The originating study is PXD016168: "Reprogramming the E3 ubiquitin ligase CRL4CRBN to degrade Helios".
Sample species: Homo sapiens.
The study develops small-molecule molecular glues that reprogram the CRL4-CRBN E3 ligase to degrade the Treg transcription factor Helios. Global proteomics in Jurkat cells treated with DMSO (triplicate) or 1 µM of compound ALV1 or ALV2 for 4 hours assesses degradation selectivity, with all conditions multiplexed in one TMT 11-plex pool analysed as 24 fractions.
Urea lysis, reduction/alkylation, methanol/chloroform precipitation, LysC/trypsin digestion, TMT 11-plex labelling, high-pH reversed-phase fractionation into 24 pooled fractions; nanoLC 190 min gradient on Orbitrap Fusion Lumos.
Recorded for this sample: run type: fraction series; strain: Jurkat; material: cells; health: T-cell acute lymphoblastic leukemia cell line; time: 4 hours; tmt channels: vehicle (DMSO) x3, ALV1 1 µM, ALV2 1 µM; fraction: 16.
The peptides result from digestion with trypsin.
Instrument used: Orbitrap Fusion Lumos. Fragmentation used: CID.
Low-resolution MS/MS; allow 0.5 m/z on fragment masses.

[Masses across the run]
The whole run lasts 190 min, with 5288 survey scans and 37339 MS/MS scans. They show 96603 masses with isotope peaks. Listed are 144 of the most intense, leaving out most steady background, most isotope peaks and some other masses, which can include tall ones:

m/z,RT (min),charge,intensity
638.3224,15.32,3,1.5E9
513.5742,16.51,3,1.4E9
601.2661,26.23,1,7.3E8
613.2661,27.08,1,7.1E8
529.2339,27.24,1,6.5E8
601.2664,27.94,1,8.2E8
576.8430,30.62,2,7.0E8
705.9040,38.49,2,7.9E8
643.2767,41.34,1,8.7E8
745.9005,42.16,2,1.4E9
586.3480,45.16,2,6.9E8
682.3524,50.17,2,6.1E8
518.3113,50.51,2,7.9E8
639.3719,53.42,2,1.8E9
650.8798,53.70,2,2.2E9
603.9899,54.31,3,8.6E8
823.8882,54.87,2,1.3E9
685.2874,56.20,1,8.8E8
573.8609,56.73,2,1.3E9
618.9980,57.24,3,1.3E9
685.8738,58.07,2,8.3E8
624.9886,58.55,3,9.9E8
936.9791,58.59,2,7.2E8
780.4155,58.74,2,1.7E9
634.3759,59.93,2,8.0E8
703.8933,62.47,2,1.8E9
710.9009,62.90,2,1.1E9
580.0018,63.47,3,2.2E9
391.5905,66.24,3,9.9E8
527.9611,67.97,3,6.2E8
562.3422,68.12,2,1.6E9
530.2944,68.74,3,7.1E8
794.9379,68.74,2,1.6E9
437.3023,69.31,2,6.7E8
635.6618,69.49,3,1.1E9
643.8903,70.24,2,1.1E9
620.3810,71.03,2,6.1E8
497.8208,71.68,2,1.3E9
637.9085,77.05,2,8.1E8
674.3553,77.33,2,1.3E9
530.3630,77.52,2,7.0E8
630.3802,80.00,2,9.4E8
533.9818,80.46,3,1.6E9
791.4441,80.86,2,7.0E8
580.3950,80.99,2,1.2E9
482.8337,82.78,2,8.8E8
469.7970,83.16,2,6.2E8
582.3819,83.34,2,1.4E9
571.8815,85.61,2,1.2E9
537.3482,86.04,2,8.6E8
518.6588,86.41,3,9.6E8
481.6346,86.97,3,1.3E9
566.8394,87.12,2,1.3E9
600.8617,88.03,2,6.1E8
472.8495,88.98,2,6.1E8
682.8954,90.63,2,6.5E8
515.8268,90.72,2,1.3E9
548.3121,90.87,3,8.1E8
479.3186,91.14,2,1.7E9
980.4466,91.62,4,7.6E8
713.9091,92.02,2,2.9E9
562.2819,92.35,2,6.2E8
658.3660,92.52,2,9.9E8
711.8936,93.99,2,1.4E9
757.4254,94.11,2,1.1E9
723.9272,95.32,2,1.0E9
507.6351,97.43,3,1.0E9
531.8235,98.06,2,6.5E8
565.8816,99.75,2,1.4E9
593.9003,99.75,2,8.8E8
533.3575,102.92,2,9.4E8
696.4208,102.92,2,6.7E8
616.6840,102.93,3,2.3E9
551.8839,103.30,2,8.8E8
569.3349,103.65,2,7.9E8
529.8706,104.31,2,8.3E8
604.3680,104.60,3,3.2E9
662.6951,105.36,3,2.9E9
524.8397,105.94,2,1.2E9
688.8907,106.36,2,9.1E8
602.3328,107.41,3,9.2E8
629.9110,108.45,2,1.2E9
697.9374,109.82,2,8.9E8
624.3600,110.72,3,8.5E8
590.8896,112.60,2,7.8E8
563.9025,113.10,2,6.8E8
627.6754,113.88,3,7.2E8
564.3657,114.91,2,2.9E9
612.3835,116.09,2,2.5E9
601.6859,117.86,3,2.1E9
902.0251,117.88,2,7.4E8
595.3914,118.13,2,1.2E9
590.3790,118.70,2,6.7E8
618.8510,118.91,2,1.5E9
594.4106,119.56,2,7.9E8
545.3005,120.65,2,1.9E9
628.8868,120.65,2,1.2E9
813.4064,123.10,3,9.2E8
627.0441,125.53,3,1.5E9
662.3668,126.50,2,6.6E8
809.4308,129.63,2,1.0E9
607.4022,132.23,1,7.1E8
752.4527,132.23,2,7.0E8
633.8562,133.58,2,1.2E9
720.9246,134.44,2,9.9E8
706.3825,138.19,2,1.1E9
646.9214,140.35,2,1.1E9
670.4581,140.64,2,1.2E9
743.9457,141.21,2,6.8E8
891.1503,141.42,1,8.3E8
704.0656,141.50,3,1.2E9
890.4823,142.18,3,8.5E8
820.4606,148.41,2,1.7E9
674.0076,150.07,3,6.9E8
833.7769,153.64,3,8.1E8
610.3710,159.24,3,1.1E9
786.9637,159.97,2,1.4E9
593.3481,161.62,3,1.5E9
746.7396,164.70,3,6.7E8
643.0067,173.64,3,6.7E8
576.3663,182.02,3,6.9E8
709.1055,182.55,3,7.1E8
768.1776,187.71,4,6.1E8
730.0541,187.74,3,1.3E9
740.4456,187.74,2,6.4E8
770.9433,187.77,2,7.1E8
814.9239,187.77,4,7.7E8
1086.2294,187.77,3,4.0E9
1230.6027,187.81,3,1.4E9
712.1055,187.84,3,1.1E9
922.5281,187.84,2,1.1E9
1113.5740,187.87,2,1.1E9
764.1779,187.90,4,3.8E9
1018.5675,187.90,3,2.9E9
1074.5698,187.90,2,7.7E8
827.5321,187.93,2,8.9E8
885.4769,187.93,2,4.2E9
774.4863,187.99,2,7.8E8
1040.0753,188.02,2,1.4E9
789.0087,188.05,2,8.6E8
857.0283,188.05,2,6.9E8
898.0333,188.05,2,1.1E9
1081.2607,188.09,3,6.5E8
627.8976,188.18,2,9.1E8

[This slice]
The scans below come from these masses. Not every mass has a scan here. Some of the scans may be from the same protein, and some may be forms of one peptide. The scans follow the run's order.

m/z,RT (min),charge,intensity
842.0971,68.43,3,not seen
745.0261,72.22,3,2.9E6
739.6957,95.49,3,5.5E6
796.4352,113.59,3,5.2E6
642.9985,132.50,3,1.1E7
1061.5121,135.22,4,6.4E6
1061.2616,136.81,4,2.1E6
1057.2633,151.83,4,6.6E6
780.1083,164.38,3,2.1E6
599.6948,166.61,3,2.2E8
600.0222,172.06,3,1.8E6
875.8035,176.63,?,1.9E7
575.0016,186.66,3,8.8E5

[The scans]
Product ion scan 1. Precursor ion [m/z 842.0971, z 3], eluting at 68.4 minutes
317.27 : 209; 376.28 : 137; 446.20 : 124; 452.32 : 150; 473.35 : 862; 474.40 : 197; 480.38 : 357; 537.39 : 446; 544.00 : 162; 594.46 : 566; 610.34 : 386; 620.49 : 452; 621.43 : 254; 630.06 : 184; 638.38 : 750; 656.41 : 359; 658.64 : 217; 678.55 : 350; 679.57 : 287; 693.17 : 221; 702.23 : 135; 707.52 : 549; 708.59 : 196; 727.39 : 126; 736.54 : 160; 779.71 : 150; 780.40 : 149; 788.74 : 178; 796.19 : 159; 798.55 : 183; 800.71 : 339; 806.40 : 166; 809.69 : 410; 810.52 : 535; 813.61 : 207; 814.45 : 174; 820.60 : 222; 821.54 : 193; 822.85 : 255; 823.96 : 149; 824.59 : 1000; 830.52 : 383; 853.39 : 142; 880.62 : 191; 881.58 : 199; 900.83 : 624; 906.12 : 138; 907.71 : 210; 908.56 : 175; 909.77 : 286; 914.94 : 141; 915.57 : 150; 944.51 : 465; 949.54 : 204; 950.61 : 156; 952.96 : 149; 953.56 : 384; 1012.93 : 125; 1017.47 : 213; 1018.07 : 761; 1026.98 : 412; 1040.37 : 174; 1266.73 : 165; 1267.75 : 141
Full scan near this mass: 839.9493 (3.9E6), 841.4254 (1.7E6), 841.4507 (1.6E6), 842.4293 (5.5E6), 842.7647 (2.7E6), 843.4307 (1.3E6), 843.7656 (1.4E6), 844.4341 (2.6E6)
Assignment: (+229.16)-SEPQYDHTAGSSQSLSFPK(+229.16) (confidence 99%)
Source protein: BLOC-2 complex member HPS5 (HPS5, Q9UPZ3)
Fragment assignments: y2 (473.35), b8²⁺ (594.46), y4 (707.52), y3 (620.49), b13²⁺ (809.69), b15²⁺ (909.77), y5 (820.60), b10²⁺ (658.64), y6 (907.71), b1 (317.27), b6 (949.54), y2 iso1 (474.40), y4 iso1 (708.59), b9²⁺ (630.06), y13²⁺ (788.74), y17²⁺ (1040.37), y10 (1266.73), b7²⁺ (544.00), b12-H2O²⁺ (736.54), b6 iso1 (950.61), b16²⁺ (952.96), b14²⁺ (853.39), y10 iso1 (1267.75), y1 (376.28), b11²⁺ (702.23), b2 (446.20)

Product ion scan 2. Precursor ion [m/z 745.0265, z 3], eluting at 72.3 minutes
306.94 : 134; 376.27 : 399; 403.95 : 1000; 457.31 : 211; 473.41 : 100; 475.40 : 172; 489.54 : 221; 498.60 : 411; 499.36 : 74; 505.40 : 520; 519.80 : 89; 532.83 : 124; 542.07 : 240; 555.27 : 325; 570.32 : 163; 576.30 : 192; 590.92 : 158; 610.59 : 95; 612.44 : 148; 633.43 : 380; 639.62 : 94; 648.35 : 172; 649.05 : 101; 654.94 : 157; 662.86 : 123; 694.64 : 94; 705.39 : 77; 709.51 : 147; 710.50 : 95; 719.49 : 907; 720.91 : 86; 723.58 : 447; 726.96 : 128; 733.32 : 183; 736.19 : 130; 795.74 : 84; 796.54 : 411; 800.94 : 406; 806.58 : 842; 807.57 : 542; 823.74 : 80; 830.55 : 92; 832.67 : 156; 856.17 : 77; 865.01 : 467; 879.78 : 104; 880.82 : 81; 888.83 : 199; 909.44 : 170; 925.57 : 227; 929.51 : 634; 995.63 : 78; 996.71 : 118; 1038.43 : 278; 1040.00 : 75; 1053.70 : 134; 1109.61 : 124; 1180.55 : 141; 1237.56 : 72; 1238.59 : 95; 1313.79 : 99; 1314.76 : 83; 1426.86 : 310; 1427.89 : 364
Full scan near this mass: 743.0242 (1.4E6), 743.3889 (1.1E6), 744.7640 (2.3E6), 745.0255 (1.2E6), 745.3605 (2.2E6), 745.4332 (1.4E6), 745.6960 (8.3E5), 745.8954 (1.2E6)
Assignment: DHAM(+15.99)VPLEEAAQEYQEK(+229.16) (confidence 98%)
Source protein: E3 ubiquitin-protein ligase TRIM21 (TRIM21, P19474)
Fragment assignments: b13²⁺ (719.49), b16²⁺ (929.51), y2 (505.40), b15²⁺ (865.01), y4 (796.54), b14²⁺ (800.94), y1 (376.27), y3 (633.43), b10²⁺ (555.27), b9 (1038.43), y5 (925.57), b8 (909.44), b5 (570.32), b11²⁺ (590.92), b12²⁺ (654.94), y12²⁺ (832.67), b11 (1180.55), y6 (1053.70), b10 (1109.61), y9²⁺ (662.86), b9²⁺ (519.80), y12-H2O²⁺ (823.74), b15-H2O²⁺ (856.17)

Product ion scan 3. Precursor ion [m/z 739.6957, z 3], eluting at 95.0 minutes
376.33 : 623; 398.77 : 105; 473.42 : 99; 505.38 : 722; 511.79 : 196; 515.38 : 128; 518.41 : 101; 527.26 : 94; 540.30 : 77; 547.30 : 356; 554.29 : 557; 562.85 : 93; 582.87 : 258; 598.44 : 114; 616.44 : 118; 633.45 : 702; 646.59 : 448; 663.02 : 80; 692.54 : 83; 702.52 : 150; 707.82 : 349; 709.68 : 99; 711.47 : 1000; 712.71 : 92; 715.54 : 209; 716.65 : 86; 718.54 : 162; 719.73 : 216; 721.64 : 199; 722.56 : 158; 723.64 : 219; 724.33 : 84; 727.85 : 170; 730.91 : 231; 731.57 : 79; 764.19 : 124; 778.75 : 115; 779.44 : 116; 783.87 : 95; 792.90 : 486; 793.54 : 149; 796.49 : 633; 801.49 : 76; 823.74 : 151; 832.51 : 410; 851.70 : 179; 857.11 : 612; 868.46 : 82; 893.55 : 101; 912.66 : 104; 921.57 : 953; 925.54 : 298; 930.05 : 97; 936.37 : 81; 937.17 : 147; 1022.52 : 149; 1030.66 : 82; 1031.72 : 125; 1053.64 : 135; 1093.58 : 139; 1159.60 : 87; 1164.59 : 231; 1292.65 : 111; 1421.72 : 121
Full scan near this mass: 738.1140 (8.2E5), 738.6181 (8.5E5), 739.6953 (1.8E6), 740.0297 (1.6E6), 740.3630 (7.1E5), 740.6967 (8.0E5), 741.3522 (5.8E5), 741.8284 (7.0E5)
Compared with scan 2, the neutral mass is about 15.99 Da lighter. Shared peaks include scan 2's y1, y2, y3, y4, y5, y6, y9²⁺ and y12²⁺. Moved by the same mass, divided by the ion's charge: scan 2's b5 to 554.29, b8 to 893.55, b9 to 1022.52, b9²⁺ to 511.79, b10 to 1093.58.
Assignment: DHAMVPLEEAAQEYQEK(+229.16) (confidence 99%)
Source protein: E3 ubiquitin-protein ligase TRIM21 (TRIM21, P19474)
Fragment assignments: b13²⁺ (711.47), b16²⁺ (921.57), y2 (505.38), y3 (633.45), y4 (796.49), y1 (376.33), b15²⁺ (857.11), b5 (554.29), b14²⁺ (792.90), b12²⁺ (646.59), y12²⁺ (832.51), b10²⁺ (547.30), y5 (925.54), b11²⁺ (582.87), b11 (1164.59), b9²⁺ (511.79), y10-H2O²⁺ (718.54), b13-H2O²⁺ (702.52), b9 (1022.52), b10 (1093.58), y6 (1053.64), b13 (1421.72), y3-NH3 (616.44), y4-NH3 (779.44), y8²⁺ (598.44), b12 (1292.65), y4²⁺ (398.77), b16-H2O²⁺ (912.66), b8 (893.55), y11²⁺ or b14-H2O²⁺ (783.87), y7²⁺ (562.85), y9²⁺ (663.02)

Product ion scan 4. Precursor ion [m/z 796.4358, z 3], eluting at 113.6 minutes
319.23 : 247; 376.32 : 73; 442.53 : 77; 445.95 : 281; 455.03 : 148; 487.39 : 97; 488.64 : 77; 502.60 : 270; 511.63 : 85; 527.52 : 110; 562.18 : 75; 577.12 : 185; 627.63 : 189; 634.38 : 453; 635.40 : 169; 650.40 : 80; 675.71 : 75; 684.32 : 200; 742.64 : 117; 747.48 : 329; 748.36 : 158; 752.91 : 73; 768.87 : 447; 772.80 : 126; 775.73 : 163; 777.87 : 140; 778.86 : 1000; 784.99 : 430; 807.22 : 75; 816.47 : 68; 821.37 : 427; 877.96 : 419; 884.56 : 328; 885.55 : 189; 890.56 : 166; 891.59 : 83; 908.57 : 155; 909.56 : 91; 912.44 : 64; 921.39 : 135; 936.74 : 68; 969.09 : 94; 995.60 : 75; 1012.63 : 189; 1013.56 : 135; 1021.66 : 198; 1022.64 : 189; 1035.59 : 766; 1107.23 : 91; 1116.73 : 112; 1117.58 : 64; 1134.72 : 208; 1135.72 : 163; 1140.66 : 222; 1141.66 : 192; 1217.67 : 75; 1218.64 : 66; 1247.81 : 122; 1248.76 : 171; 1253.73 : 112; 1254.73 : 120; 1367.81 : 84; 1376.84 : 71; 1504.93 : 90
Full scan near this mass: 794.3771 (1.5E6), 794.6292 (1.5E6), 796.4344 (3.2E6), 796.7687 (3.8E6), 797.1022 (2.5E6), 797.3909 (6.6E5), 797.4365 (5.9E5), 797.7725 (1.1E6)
Assignment: (+229.16)-ASVYGNSILIQQHISIDGSR (confidence 99%)
Source protein: Structural maintenance of chromosomes protein 6 (SMC6, Q96SB8)
Fragment assignments: y6 (634.38), b13²⁺ or b6 (821.37), b14²⁺ (877.96), y7 (747.48), y8 (884.56), y3 (319.23), y10 (1140.66), b9 (1134.72), y12²⁺ (684.32), b8 (1021.66), y10 iso1 (1141.66), y9 (1012.63), y11²⁺ (627.63), y8 iso1 (885.55), y6 iso1 (635.40), b7-H2O (890.56), b9 iso1 (1135.72), y7 iso1 (748.36), b7 (908.57), b7²⁺ (455.03), y9 iso1 (1013.56), b15²⁺ (921.39), b10 (1247.81), y11 (1253.73), b9-H2O (1116.73), b3 (487.39), b19²⁺ (1107.23), b7 iso1 (909.56), b7-H2O iso1 (891.59), b4 (650.40), y9-NH3 (995.60), b9-H2O iso1 (1117.58)

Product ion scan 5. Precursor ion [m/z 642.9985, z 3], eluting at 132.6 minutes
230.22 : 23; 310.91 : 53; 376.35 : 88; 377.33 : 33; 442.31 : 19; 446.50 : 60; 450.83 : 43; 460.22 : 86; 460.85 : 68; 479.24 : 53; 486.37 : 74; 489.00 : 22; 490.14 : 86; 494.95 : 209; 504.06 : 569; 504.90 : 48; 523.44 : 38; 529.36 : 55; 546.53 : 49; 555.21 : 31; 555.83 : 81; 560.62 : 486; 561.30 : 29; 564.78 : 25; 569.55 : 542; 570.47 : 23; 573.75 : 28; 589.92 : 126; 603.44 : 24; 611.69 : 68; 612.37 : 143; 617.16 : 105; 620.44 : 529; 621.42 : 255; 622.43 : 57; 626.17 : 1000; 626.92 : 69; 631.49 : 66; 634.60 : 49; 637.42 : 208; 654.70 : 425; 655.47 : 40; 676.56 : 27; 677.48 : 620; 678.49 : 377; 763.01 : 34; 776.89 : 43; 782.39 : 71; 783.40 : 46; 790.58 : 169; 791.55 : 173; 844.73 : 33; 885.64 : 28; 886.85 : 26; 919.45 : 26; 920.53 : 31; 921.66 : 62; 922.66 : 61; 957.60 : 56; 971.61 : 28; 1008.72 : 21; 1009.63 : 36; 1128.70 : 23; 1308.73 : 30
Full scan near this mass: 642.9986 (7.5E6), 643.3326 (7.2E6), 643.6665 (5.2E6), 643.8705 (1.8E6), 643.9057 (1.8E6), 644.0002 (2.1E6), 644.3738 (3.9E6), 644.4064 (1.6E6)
Assignment: (+229.16)-NFMC(+57.02)HSMLGPFK(+229.16) (confidence 99%)
Source protein: Structural maintenance of chromosomes protein 6 (SMC6, Q96SB8)
Fragment assignments: b8²⁺ (626.17), y4 (677.48), b6²⁺ (504.06), b7²⁺ (569.55), y3 (620.44), b9²⁺ (654.70), y3 iso1 (621.42), b6-H2O²⁺ (494.95), parent-H2O³⁺ (637.42), y5 (790.58), b8-H2O²⁺ or b8-NH3²⁺ (617.16), y1 (376.35), b5²⁺ (460.22), b4 (782.39), y6 (921.66), y3²⁺ (310.91), y2 (523.44), b5 (919.45), y3-NH3 (603.44), y8-NH3 (1128.70), y7 (1008.72)

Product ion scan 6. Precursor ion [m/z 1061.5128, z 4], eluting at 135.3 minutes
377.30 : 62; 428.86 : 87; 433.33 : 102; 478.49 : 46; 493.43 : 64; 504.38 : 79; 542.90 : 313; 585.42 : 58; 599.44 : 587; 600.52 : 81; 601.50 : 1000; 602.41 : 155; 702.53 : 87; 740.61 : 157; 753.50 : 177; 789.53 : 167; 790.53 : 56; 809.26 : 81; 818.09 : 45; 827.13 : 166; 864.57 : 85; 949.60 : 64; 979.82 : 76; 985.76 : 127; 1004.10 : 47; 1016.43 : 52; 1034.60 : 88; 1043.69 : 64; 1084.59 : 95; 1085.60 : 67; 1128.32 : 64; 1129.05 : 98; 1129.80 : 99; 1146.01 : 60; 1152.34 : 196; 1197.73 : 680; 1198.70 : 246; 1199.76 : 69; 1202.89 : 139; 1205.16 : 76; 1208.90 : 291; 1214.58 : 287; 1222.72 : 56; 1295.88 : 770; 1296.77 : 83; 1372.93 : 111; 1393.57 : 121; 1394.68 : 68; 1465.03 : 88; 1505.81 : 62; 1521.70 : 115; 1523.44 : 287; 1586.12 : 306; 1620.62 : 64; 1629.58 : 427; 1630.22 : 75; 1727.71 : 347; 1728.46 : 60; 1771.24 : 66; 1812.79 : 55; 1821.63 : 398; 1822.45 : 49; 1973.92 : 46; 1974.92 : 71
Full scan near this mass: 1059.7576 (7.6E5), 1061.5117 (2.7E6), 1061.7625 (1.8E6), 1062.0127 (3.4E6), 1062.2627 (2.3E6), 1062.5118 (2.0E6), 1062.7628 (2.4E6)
Assignment: (+229.16)-THLC(+57.02)DVEIPGQGPMC(+57.02)ESN(+0.98)STM(+15.99)PGPSLESPVSTPAGK(+229.16) (confidence 50%) / (+229.16)-THLC(+57.02)DVEIPGQ(+0.98)GPMC(+57.02)ESNSTM(+15.99)PGPSLESPVSTPAGK(+229.16) (confidence 25%) / (+229.16)-THLC(+57.02)DVEIPGQGPM(+15.99)C(+57.02)ESNSTMPGPSLESPVSTPAGK(+229.16) picked at isotope +1 (confidence 10%) / (+229.16)-THLC(+57.02)DVEIPGQGPMC(+57.02)ESNSTM(+15.99)PGPSLESPVSTPAGK(+229.16) picked at isotope +1 (confidence 5%)
Source protein: Deaminated glutathione amidase (NIT1, Q86X76)
Fragment assignments (best match): y4 (601.50), b21²⁺ (1295.88), b8 (1197.73), b8²⁺ (599.44), b28²⁺ (1629.58), b32²⁺ (1821.63), b30²⁺ (1727.71), b7²⁺ (542.90), b27²⁺ (1586.12), b8 iso1 (1198.70), y6 (789.53), y15²⁺ (827.13), b11²⁺ (740.61), y4 iso1 (602.41), y8 (985.76), b26²⁺ (1521.70), y2 (433.33), b7 (1084.59), b25²⁺ (1465.03), y5 (702.53), b5²⁺ (428.86), y3 (504.38), b7 iso1 (1085.60), b31²⁺ (1771.24), y8²⁺ (493.43), y6 iso1 (790.53), b20²⁺ (1222.72), b6²⁺ (478.49)

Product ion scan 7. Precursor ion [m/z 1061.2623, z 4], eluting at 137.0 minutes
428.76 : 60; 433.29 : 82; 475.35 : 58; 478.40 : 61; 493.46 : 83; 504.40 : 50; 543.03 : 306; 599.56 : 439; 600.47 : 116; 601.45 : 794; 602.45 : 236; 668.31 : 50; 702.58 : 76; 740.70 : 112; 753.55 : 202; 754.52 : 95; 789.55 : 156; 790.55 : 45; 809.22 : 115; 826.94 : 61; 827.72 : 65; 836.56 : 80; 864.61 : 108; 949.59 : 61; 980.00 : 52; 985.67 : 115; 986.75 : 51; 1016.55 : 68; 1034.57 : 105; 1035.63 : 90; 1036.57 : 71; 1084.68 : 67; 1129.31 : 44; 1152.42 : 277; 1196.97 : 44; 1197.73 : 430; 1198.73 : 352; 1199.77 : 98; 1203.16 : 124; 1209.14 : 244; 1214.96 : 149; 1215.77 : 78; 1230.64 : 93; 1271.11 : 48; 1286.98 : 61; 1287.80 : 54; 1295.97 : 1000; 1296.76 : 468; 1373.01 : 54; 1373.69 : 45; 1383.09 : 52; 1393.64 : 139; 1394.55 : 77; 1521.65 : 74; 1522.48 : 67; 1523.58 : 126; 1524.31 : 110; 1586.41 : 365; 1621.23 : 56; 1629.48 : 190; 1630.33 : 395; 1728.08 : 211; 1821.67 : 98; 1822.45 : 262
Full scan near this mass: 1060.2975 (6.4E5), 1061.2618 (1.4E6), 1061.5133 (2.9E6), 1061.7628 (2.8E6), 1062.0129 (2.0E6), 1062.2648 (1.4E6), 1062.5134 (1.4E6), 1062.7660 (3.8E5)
Assignment: (+229.16)-THLC(+57.02)DVEIPGQGPM(+15.99)C(+57.02)ESNSTMPGPSLESPVSTPAGK(+229.16) (confidence 70%) / (+229.16)-THLC(+57.02)DVEIPGQGPMC(+57.02)ESNSTM(+15.99)PGPSLESPVSTPAGK(+229.16) (confidence 20%)
Source protein: Deaminated glutathione amidase (NIT1, Q86X76)
Fragment assignments (best match): b21²⁺ (1295.97), y4 (601.45), b8²⁺ (599.56), b8 (1197.73), b8 iso1 (1198.73), b7²⁺ (543.03), y33-H2O²⁺ (1822.45), y4 iso1 (602.45), b28²⁺ (1629.48), y6 (789.55), y28²⁺ (1523.58), y8 (985.67), b11²⁺ (740.70), y19-H2O²⁺ (1034.57), b32²⁺ (1821.67), y8²⁺ (493.46), y2 (433.29), y5 (702.58), b26²⁺ (1521.65), b7 (1084.68), y15²⁺ (826.94), b6²⁺ (478.40), b5²⁺ (428.76), y3 (504.40), y6 iso1 (790.55)

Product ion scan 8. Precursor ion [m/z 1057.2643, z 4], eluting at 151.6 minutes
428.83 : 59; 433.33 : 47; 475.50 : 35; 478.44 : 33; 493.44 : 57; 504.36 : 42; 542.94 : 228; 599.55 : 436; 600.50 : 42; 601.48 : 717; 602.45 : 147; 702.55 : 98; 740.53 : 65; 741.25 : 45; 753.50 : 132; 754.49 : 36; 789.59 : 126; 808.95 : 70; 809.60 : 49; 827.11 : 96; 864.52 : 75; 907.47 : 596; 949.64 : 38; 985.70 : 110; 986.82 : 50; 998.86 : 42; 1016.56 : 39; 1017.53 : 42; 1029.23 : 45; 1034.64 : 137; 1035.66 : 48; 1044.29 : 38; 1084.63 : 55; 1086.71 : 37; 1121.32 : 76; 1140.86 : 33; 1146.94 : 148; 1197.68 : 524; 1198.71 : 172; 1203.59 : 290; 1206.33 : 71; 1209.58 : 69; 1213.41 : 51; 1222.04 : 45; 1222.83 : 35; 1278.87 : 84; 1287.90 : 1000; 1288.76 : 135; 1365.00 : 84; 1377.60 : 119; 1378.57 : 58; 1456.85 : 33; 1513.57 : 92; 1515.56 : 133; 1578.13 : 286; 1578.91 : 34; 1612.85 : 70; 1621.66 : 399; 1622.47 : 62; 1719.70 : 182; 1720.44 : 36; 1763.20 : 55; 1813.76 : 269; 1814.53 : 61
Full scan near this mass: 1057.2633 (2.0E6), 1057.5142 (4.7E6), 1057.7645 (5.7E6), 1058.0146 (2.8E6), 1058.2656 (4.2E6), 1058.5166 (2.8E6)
Assignment: (+229.16)-THLC(+57.02)DVEIPGQGPMC(+57.02)ESNSTMPGPSLESPVSTPAGK(+229.16) (confidence 99%)
Source protein: Deaminated glutathione amidase (NIT1, Q86X76)
Fragment assignments: b21²⁺ (1287.90), y4 (601.48), b8 (1197.68), b8²⁺ (599.55), b28²⁺ (1621.66), b27²⁺ (1578.13), b32²⁺ (1813.76), b7²⁺ (542.94), b30²⁺ (1719.70), b8 iso1 (1198.71), y4 iso1 (602.45), y19-H2O²⁺ (1034.64), y28²⁺ (1515.56), y6 (789.59), y8 (985.70), y5 (702.55), y15²⁺ (827.11), b26²⁺ (1513.57), b23²⁺ (1365.00), b21-H2O²⁺ (1278.87), b11²⁺ (740.53), b5²⁺ (428.83), y8²⁺ (493.44), b7 (1084.63), y2 (433.33), b20²⁺ (1222.04), y3 (504.36), b25²⁺ (1456.85), b6²⁺ (478.44)

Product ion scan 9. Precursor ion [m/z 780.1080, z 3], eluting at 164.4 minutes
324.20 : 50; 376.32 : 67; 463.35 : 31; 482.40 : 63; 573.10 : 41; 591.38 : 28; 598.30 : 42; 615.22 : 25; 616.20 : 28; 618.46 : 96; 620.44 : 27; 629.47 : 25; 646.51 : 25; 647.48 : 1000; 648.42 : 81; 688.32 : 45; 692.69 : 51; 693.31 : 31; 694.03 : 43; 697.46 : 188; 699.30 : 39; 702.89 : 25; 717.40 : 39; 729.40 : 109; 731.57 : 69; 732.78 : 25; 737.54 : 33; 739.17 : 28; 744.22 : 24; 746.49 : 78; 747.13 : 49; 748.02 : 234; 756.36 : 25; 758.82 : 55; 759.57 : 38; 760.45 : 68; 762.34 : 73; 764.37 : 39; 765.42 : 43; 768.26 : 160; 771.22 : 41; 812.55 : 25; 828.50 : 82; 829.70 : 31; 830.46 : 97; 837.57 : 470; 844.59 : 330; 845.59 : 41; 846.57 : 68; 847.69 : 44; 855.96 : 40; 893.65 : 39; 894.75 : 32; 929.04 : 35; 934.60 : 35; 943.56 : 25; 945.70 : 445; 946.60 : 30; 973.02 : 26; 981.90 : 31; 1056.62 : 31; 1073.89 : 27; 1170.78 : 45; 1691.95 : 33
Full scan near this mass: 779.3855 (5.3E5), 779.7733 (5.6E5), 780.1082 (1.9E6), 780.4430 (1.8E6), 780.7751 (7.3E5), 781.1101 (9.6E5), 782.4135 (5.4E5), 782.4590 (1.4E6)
Assignment: (+229.16)-QFILLTPQSM(+15.99)SSLPSSK(+229.16) (confidence 99%)
Source protein: Structural maintenance of chromosomes protein 6 (SMC6, Q96SB8)
Fragment assignments: y4 (647.48), b13-H2O²⁺ (837.57), b6 (945.70), b5 (844.59), y12²⁺ (748.02), y11²⁺ (697.46), y6-NH3 (830.46), b3 (618.46), y4 iso1 (648.42), b11²⁺ (746.49), b4 (731.57), b13²⁺ (846.57), y5 (760.45), y1 (376.32), b8 (1170.78), b10-H2O²⁺ (694.03), b5 iso1 (845.59), y7 (934.60), b11-H2O²⁺ (737.54), b13 (1691.95), y2 (463.35), b6 iso1 (946.60), b9-H2O²⁺ (620.44), b10²⁺ (702.89)

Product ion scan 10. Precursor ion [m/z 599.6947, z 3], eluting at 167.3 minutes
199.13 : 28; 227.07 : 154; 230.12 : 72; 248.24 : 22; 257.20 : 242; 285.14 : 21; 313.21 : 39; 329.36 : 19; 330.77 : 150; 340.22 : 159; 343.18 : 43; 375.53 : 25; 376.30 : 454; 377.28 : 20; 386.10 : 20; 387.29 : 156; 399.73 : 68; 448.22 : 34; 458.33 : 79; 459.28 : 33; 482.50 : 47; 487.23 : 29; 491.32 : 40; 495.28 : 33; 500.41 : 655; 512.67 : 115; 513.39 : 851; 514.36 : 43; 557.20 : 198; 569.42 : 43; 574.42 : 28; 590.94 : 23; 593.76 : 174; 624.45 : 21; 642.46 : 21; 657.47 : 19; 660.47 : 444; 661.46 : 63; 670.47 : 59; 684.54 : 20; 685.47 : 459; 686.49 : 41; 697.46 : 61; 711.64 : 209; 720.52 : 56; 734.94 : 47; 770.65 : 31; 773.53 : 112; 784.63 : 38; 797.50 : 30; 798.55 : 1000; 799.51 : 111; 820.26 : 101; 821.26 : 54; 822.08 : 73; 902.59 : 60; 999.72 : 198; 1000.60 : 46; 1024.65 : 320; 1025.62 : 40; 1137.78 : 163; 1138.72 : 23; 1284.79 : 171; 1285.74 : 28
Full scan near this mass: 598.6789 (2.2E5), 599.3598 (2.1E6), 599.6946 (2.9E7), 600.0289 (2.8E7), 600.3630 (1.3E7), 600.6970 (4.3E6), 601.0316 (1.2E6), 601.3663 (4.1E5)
Assignment: (+229.16)-VEVQLPELFHK(+229.16) (confidence 99%)
Source protein: Voltage-gated potassium channel subunit beta-2 (KCNAB2, Q13303)
Fragment assignments: b5 (798.55), y2 (513.39), y6²⁺ (500.41), b4 (685.47), y1 (376.30), y3 (660.47), b7 (1024.65), y2²⁺ (257.20), b10²⁺ (711.64), y6 (999.72), y7²⁺ (557.20), parent-H2O³⁺ (593.76), b9 (1284.79), b8 (1137.78), y4²⁺ (387.29), y3²⁺ (330.77), b7²⁺ (512.67), y4 (773.53), b5 iso1 (799.51), b2 (458.33), b5²⁺ (399.73), y5 (902.59), y9²⁺ (670.47), y10²⁺ (734.94), y6 iso1 (1000.60), y2 iso1 (514.36), b8²⁺ (569.42), b4 iso1 (686.49), y6-H2O²⁺ (491.32), b7 iso1 (1025.62), y2-H2O (495.28), b2 iso1 (459.28), b9 iso1 (1285.74), b8 iso1 (1138.72), y3-H2O (642.46), y1 iso1 (377.28), b1 (329.36)

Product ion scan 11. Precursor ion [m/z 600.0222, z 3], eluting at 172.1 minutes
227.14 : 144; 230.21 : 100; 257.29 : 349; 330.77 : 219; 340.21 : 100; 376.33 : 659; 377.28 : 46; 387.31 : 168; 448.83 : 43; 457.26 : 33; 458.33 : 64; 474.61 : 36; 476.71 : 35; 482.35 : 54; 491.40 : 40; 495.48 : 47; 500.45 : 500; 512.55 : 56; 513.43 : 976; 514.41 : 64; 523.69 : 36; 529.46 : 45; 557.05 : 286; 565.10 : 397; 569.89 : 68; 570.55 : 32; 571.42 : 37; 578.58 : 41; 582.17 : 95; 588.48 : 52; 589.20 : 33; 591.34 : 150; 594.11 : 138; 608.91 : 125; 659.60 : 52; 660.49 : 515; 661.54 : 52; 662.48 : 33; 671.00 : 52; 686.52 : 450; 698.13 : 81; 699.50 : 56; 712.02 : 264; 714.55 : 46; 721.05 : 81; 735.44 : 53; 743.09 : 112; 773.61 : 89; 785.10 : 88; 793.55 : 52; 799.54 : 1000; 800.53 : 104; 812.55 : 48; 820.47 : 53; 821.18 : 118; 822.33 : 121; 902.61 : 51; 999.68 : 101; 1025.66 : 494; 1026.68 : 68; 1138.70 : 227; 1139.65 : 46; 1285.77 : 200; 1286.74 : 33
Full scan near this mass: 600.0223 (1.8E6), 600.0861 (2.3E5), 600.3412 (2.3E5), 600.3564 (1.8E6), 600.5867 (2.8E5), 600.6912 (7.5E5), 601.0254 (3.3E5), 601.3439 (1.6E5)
Relative to scan 10, the neutral mass is about 0.98 Da heavier. The peaks in common include that scan's y3, y3²⁺, y4, y4²⁺, y5, y6, y6²⁺ and y7²⁺.
Assignment: (+229.16)-VEVQ(+0.98)LPELFHK(+229.16) (confidence 98%)
Source protein: Voltage-gated potassium channel subunit beta-2 (KCNAB2, Q13303)
Fragment assignments: b5 (799.54), y2 (513.43), y1 (376.33), y3 (660.49), y6²⁺ (500.45), b7 (1025.66), b4 (686.52), y2²⁺ (257.29), y7²⁺ (557.05), b10²⁺ (712.02), b8 (1138.70), y3²⁺ (330.77), b9 (1285.77), y4²⁺ (387.31), parent-H2O³⁺ (594.11), b5 iso1 (800.53), y6 (999.68), y4 (773.61), b7 iso1 (1026.68), b8²⁺ (569.89), y2 iso1 (514.41), b2 (458.33), y10²⁺ (735.44), y3 iso1 (661.54), y9²⁺ (671.00), y5 (902.61), y2-H2O (495.48), b8 iso1 (1139.65), y1 iso1 (377.28), a3 (529.46), b6²⁺ (448.83), b9 iso1 (1286.74)

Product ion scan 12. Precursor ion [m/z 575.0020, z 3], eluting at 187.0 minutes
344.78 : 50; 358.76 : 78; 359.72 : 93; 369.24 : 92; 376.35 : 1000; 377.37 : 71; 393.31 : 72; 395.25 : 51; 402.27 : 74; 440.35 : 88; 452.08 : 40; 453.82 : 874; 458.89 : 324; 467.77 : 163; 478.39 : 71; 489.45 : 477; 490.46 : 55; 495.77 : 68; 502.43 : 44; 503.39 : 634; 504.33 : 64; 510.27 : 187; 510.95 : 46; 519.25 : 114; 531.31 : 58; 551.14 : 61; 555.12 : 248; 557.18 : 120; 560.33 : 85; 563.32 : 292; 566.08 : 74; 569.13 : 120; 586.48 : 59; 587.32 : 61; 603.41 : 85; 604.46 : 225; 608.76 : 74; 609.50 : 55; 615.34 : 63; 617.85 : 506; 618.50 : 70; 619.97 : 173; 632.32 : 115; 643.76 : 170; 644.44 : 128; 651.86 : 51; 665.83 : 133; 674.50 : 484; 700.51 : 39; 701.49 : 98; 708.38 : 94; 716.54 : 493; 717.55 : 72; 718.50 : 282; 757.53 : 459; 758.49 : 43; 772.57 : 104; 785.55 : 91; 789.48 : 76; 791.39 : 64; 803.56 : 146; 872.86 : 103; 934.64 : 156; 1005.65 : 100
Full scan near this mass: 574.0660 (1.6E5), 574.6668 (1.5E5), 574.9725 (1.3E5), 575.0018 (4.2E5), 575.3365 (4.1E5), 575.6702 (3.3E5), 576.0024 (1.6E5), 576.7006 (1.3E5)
Assignment: (+229.16)-LM(+15.99)LISMANDLK(+229.16) (confidence 99%)
Source protein: Dehydrogenase/reductase SDR family member 7 (DHRS7, Q9Y394)
Fragment assignments: y1 (376.35), b7²⁺ (503.39), b9²⁺ or y9²⁺ (617.85), b4 (716.54), b10²⁺ (674.50), y2 (489.45), b6-H2O²⁺ (458.89), y4 (718.50), y3 (604.46), b6²⁺ (467.77), b6 (934.64), b5 (803.56), parent-H2O³⁺ (569.13), b7 (1005.65), y4-NH3 (701.49), b5-H2O (785.55), b3 (603.41), b8²⁺ (560.33), y5 (789.48), b5²⁺ (402.27), b5-H2O²⁺ (393.31), b4 iso1 (717.55), y1 iso1 (377.37), y3-H2O (586.48), y5²⁺ (395.25), y4-H2O (700.51)

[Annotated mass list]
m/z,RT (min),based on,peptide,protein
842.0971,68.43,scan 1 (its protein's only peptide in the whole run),(+229.16)-SEPQYDHTAGSSQSLSFPK(+229.16),HPS5 (rests on one peptide)
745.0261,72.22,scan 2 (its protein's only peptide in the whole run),DHAM(+15.99)VPLEEAAQEYQEK(+229.16),TRIM21 (rests on one peptide)
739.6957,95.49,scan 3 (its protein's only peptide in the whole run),DHAMVPLEEAAQEYQEK(+229.16),TRIM21 (rests on one peptide)
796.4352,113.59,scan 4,(+229.16)-ASVYGNSILIQQHISIDGSR,SMC6
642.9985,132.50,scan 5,(+229.16)-NFMC(+57.02)HSMLGPFK(+229.16),SMC6
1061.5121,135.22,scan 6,(+229.16)-THLC(+57.02)DVEIPGQGPMC(+57.02)ESN(+0.98)STM(+15.99)PGPSLESPVSTPAGK(+229.16) (modification uncertain),NIT1
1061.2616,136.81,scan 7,(+229.16)-THLC(+57.02)DVEIPGQGPM(+15.99)C(+57.02)ESNSTMPGPSLESPVSTPAGK(+229.16) (site uncertain),NIT1
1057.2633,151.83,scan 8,(+229.16)-THLC(+57.02)DVEIPGQGPMC(+57.02)ESNSTMPGPSLESPVSTPAGK(+229.16),NIT1
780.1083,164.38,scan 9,(+229.16)-QFILLTPQSM(+15.99)SSLPSSK(+229.16),SMC6
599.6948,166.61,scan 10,(+229.16)-VEVQLPELFHK(+229.16),KCNAB2
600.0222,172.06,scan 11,(+229.16)-VEVQ(+0.98)LPELFHK(+229.16),KCNAB2
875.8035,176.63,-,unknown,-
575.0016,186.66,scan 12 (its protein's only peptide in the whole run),(+229.16)-LM(+15.99)LISMANDLK(+229.16),DHRS7 (rests on one peptide)

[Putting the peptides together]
- Scans 4, 5 and 9: 3 peptides of Structural maintenance of chromosomes protein 6 (SMC6, Q96SB8). These scans cover residues 55-66, 133-152 and 1044-1060 of its 1091 residues.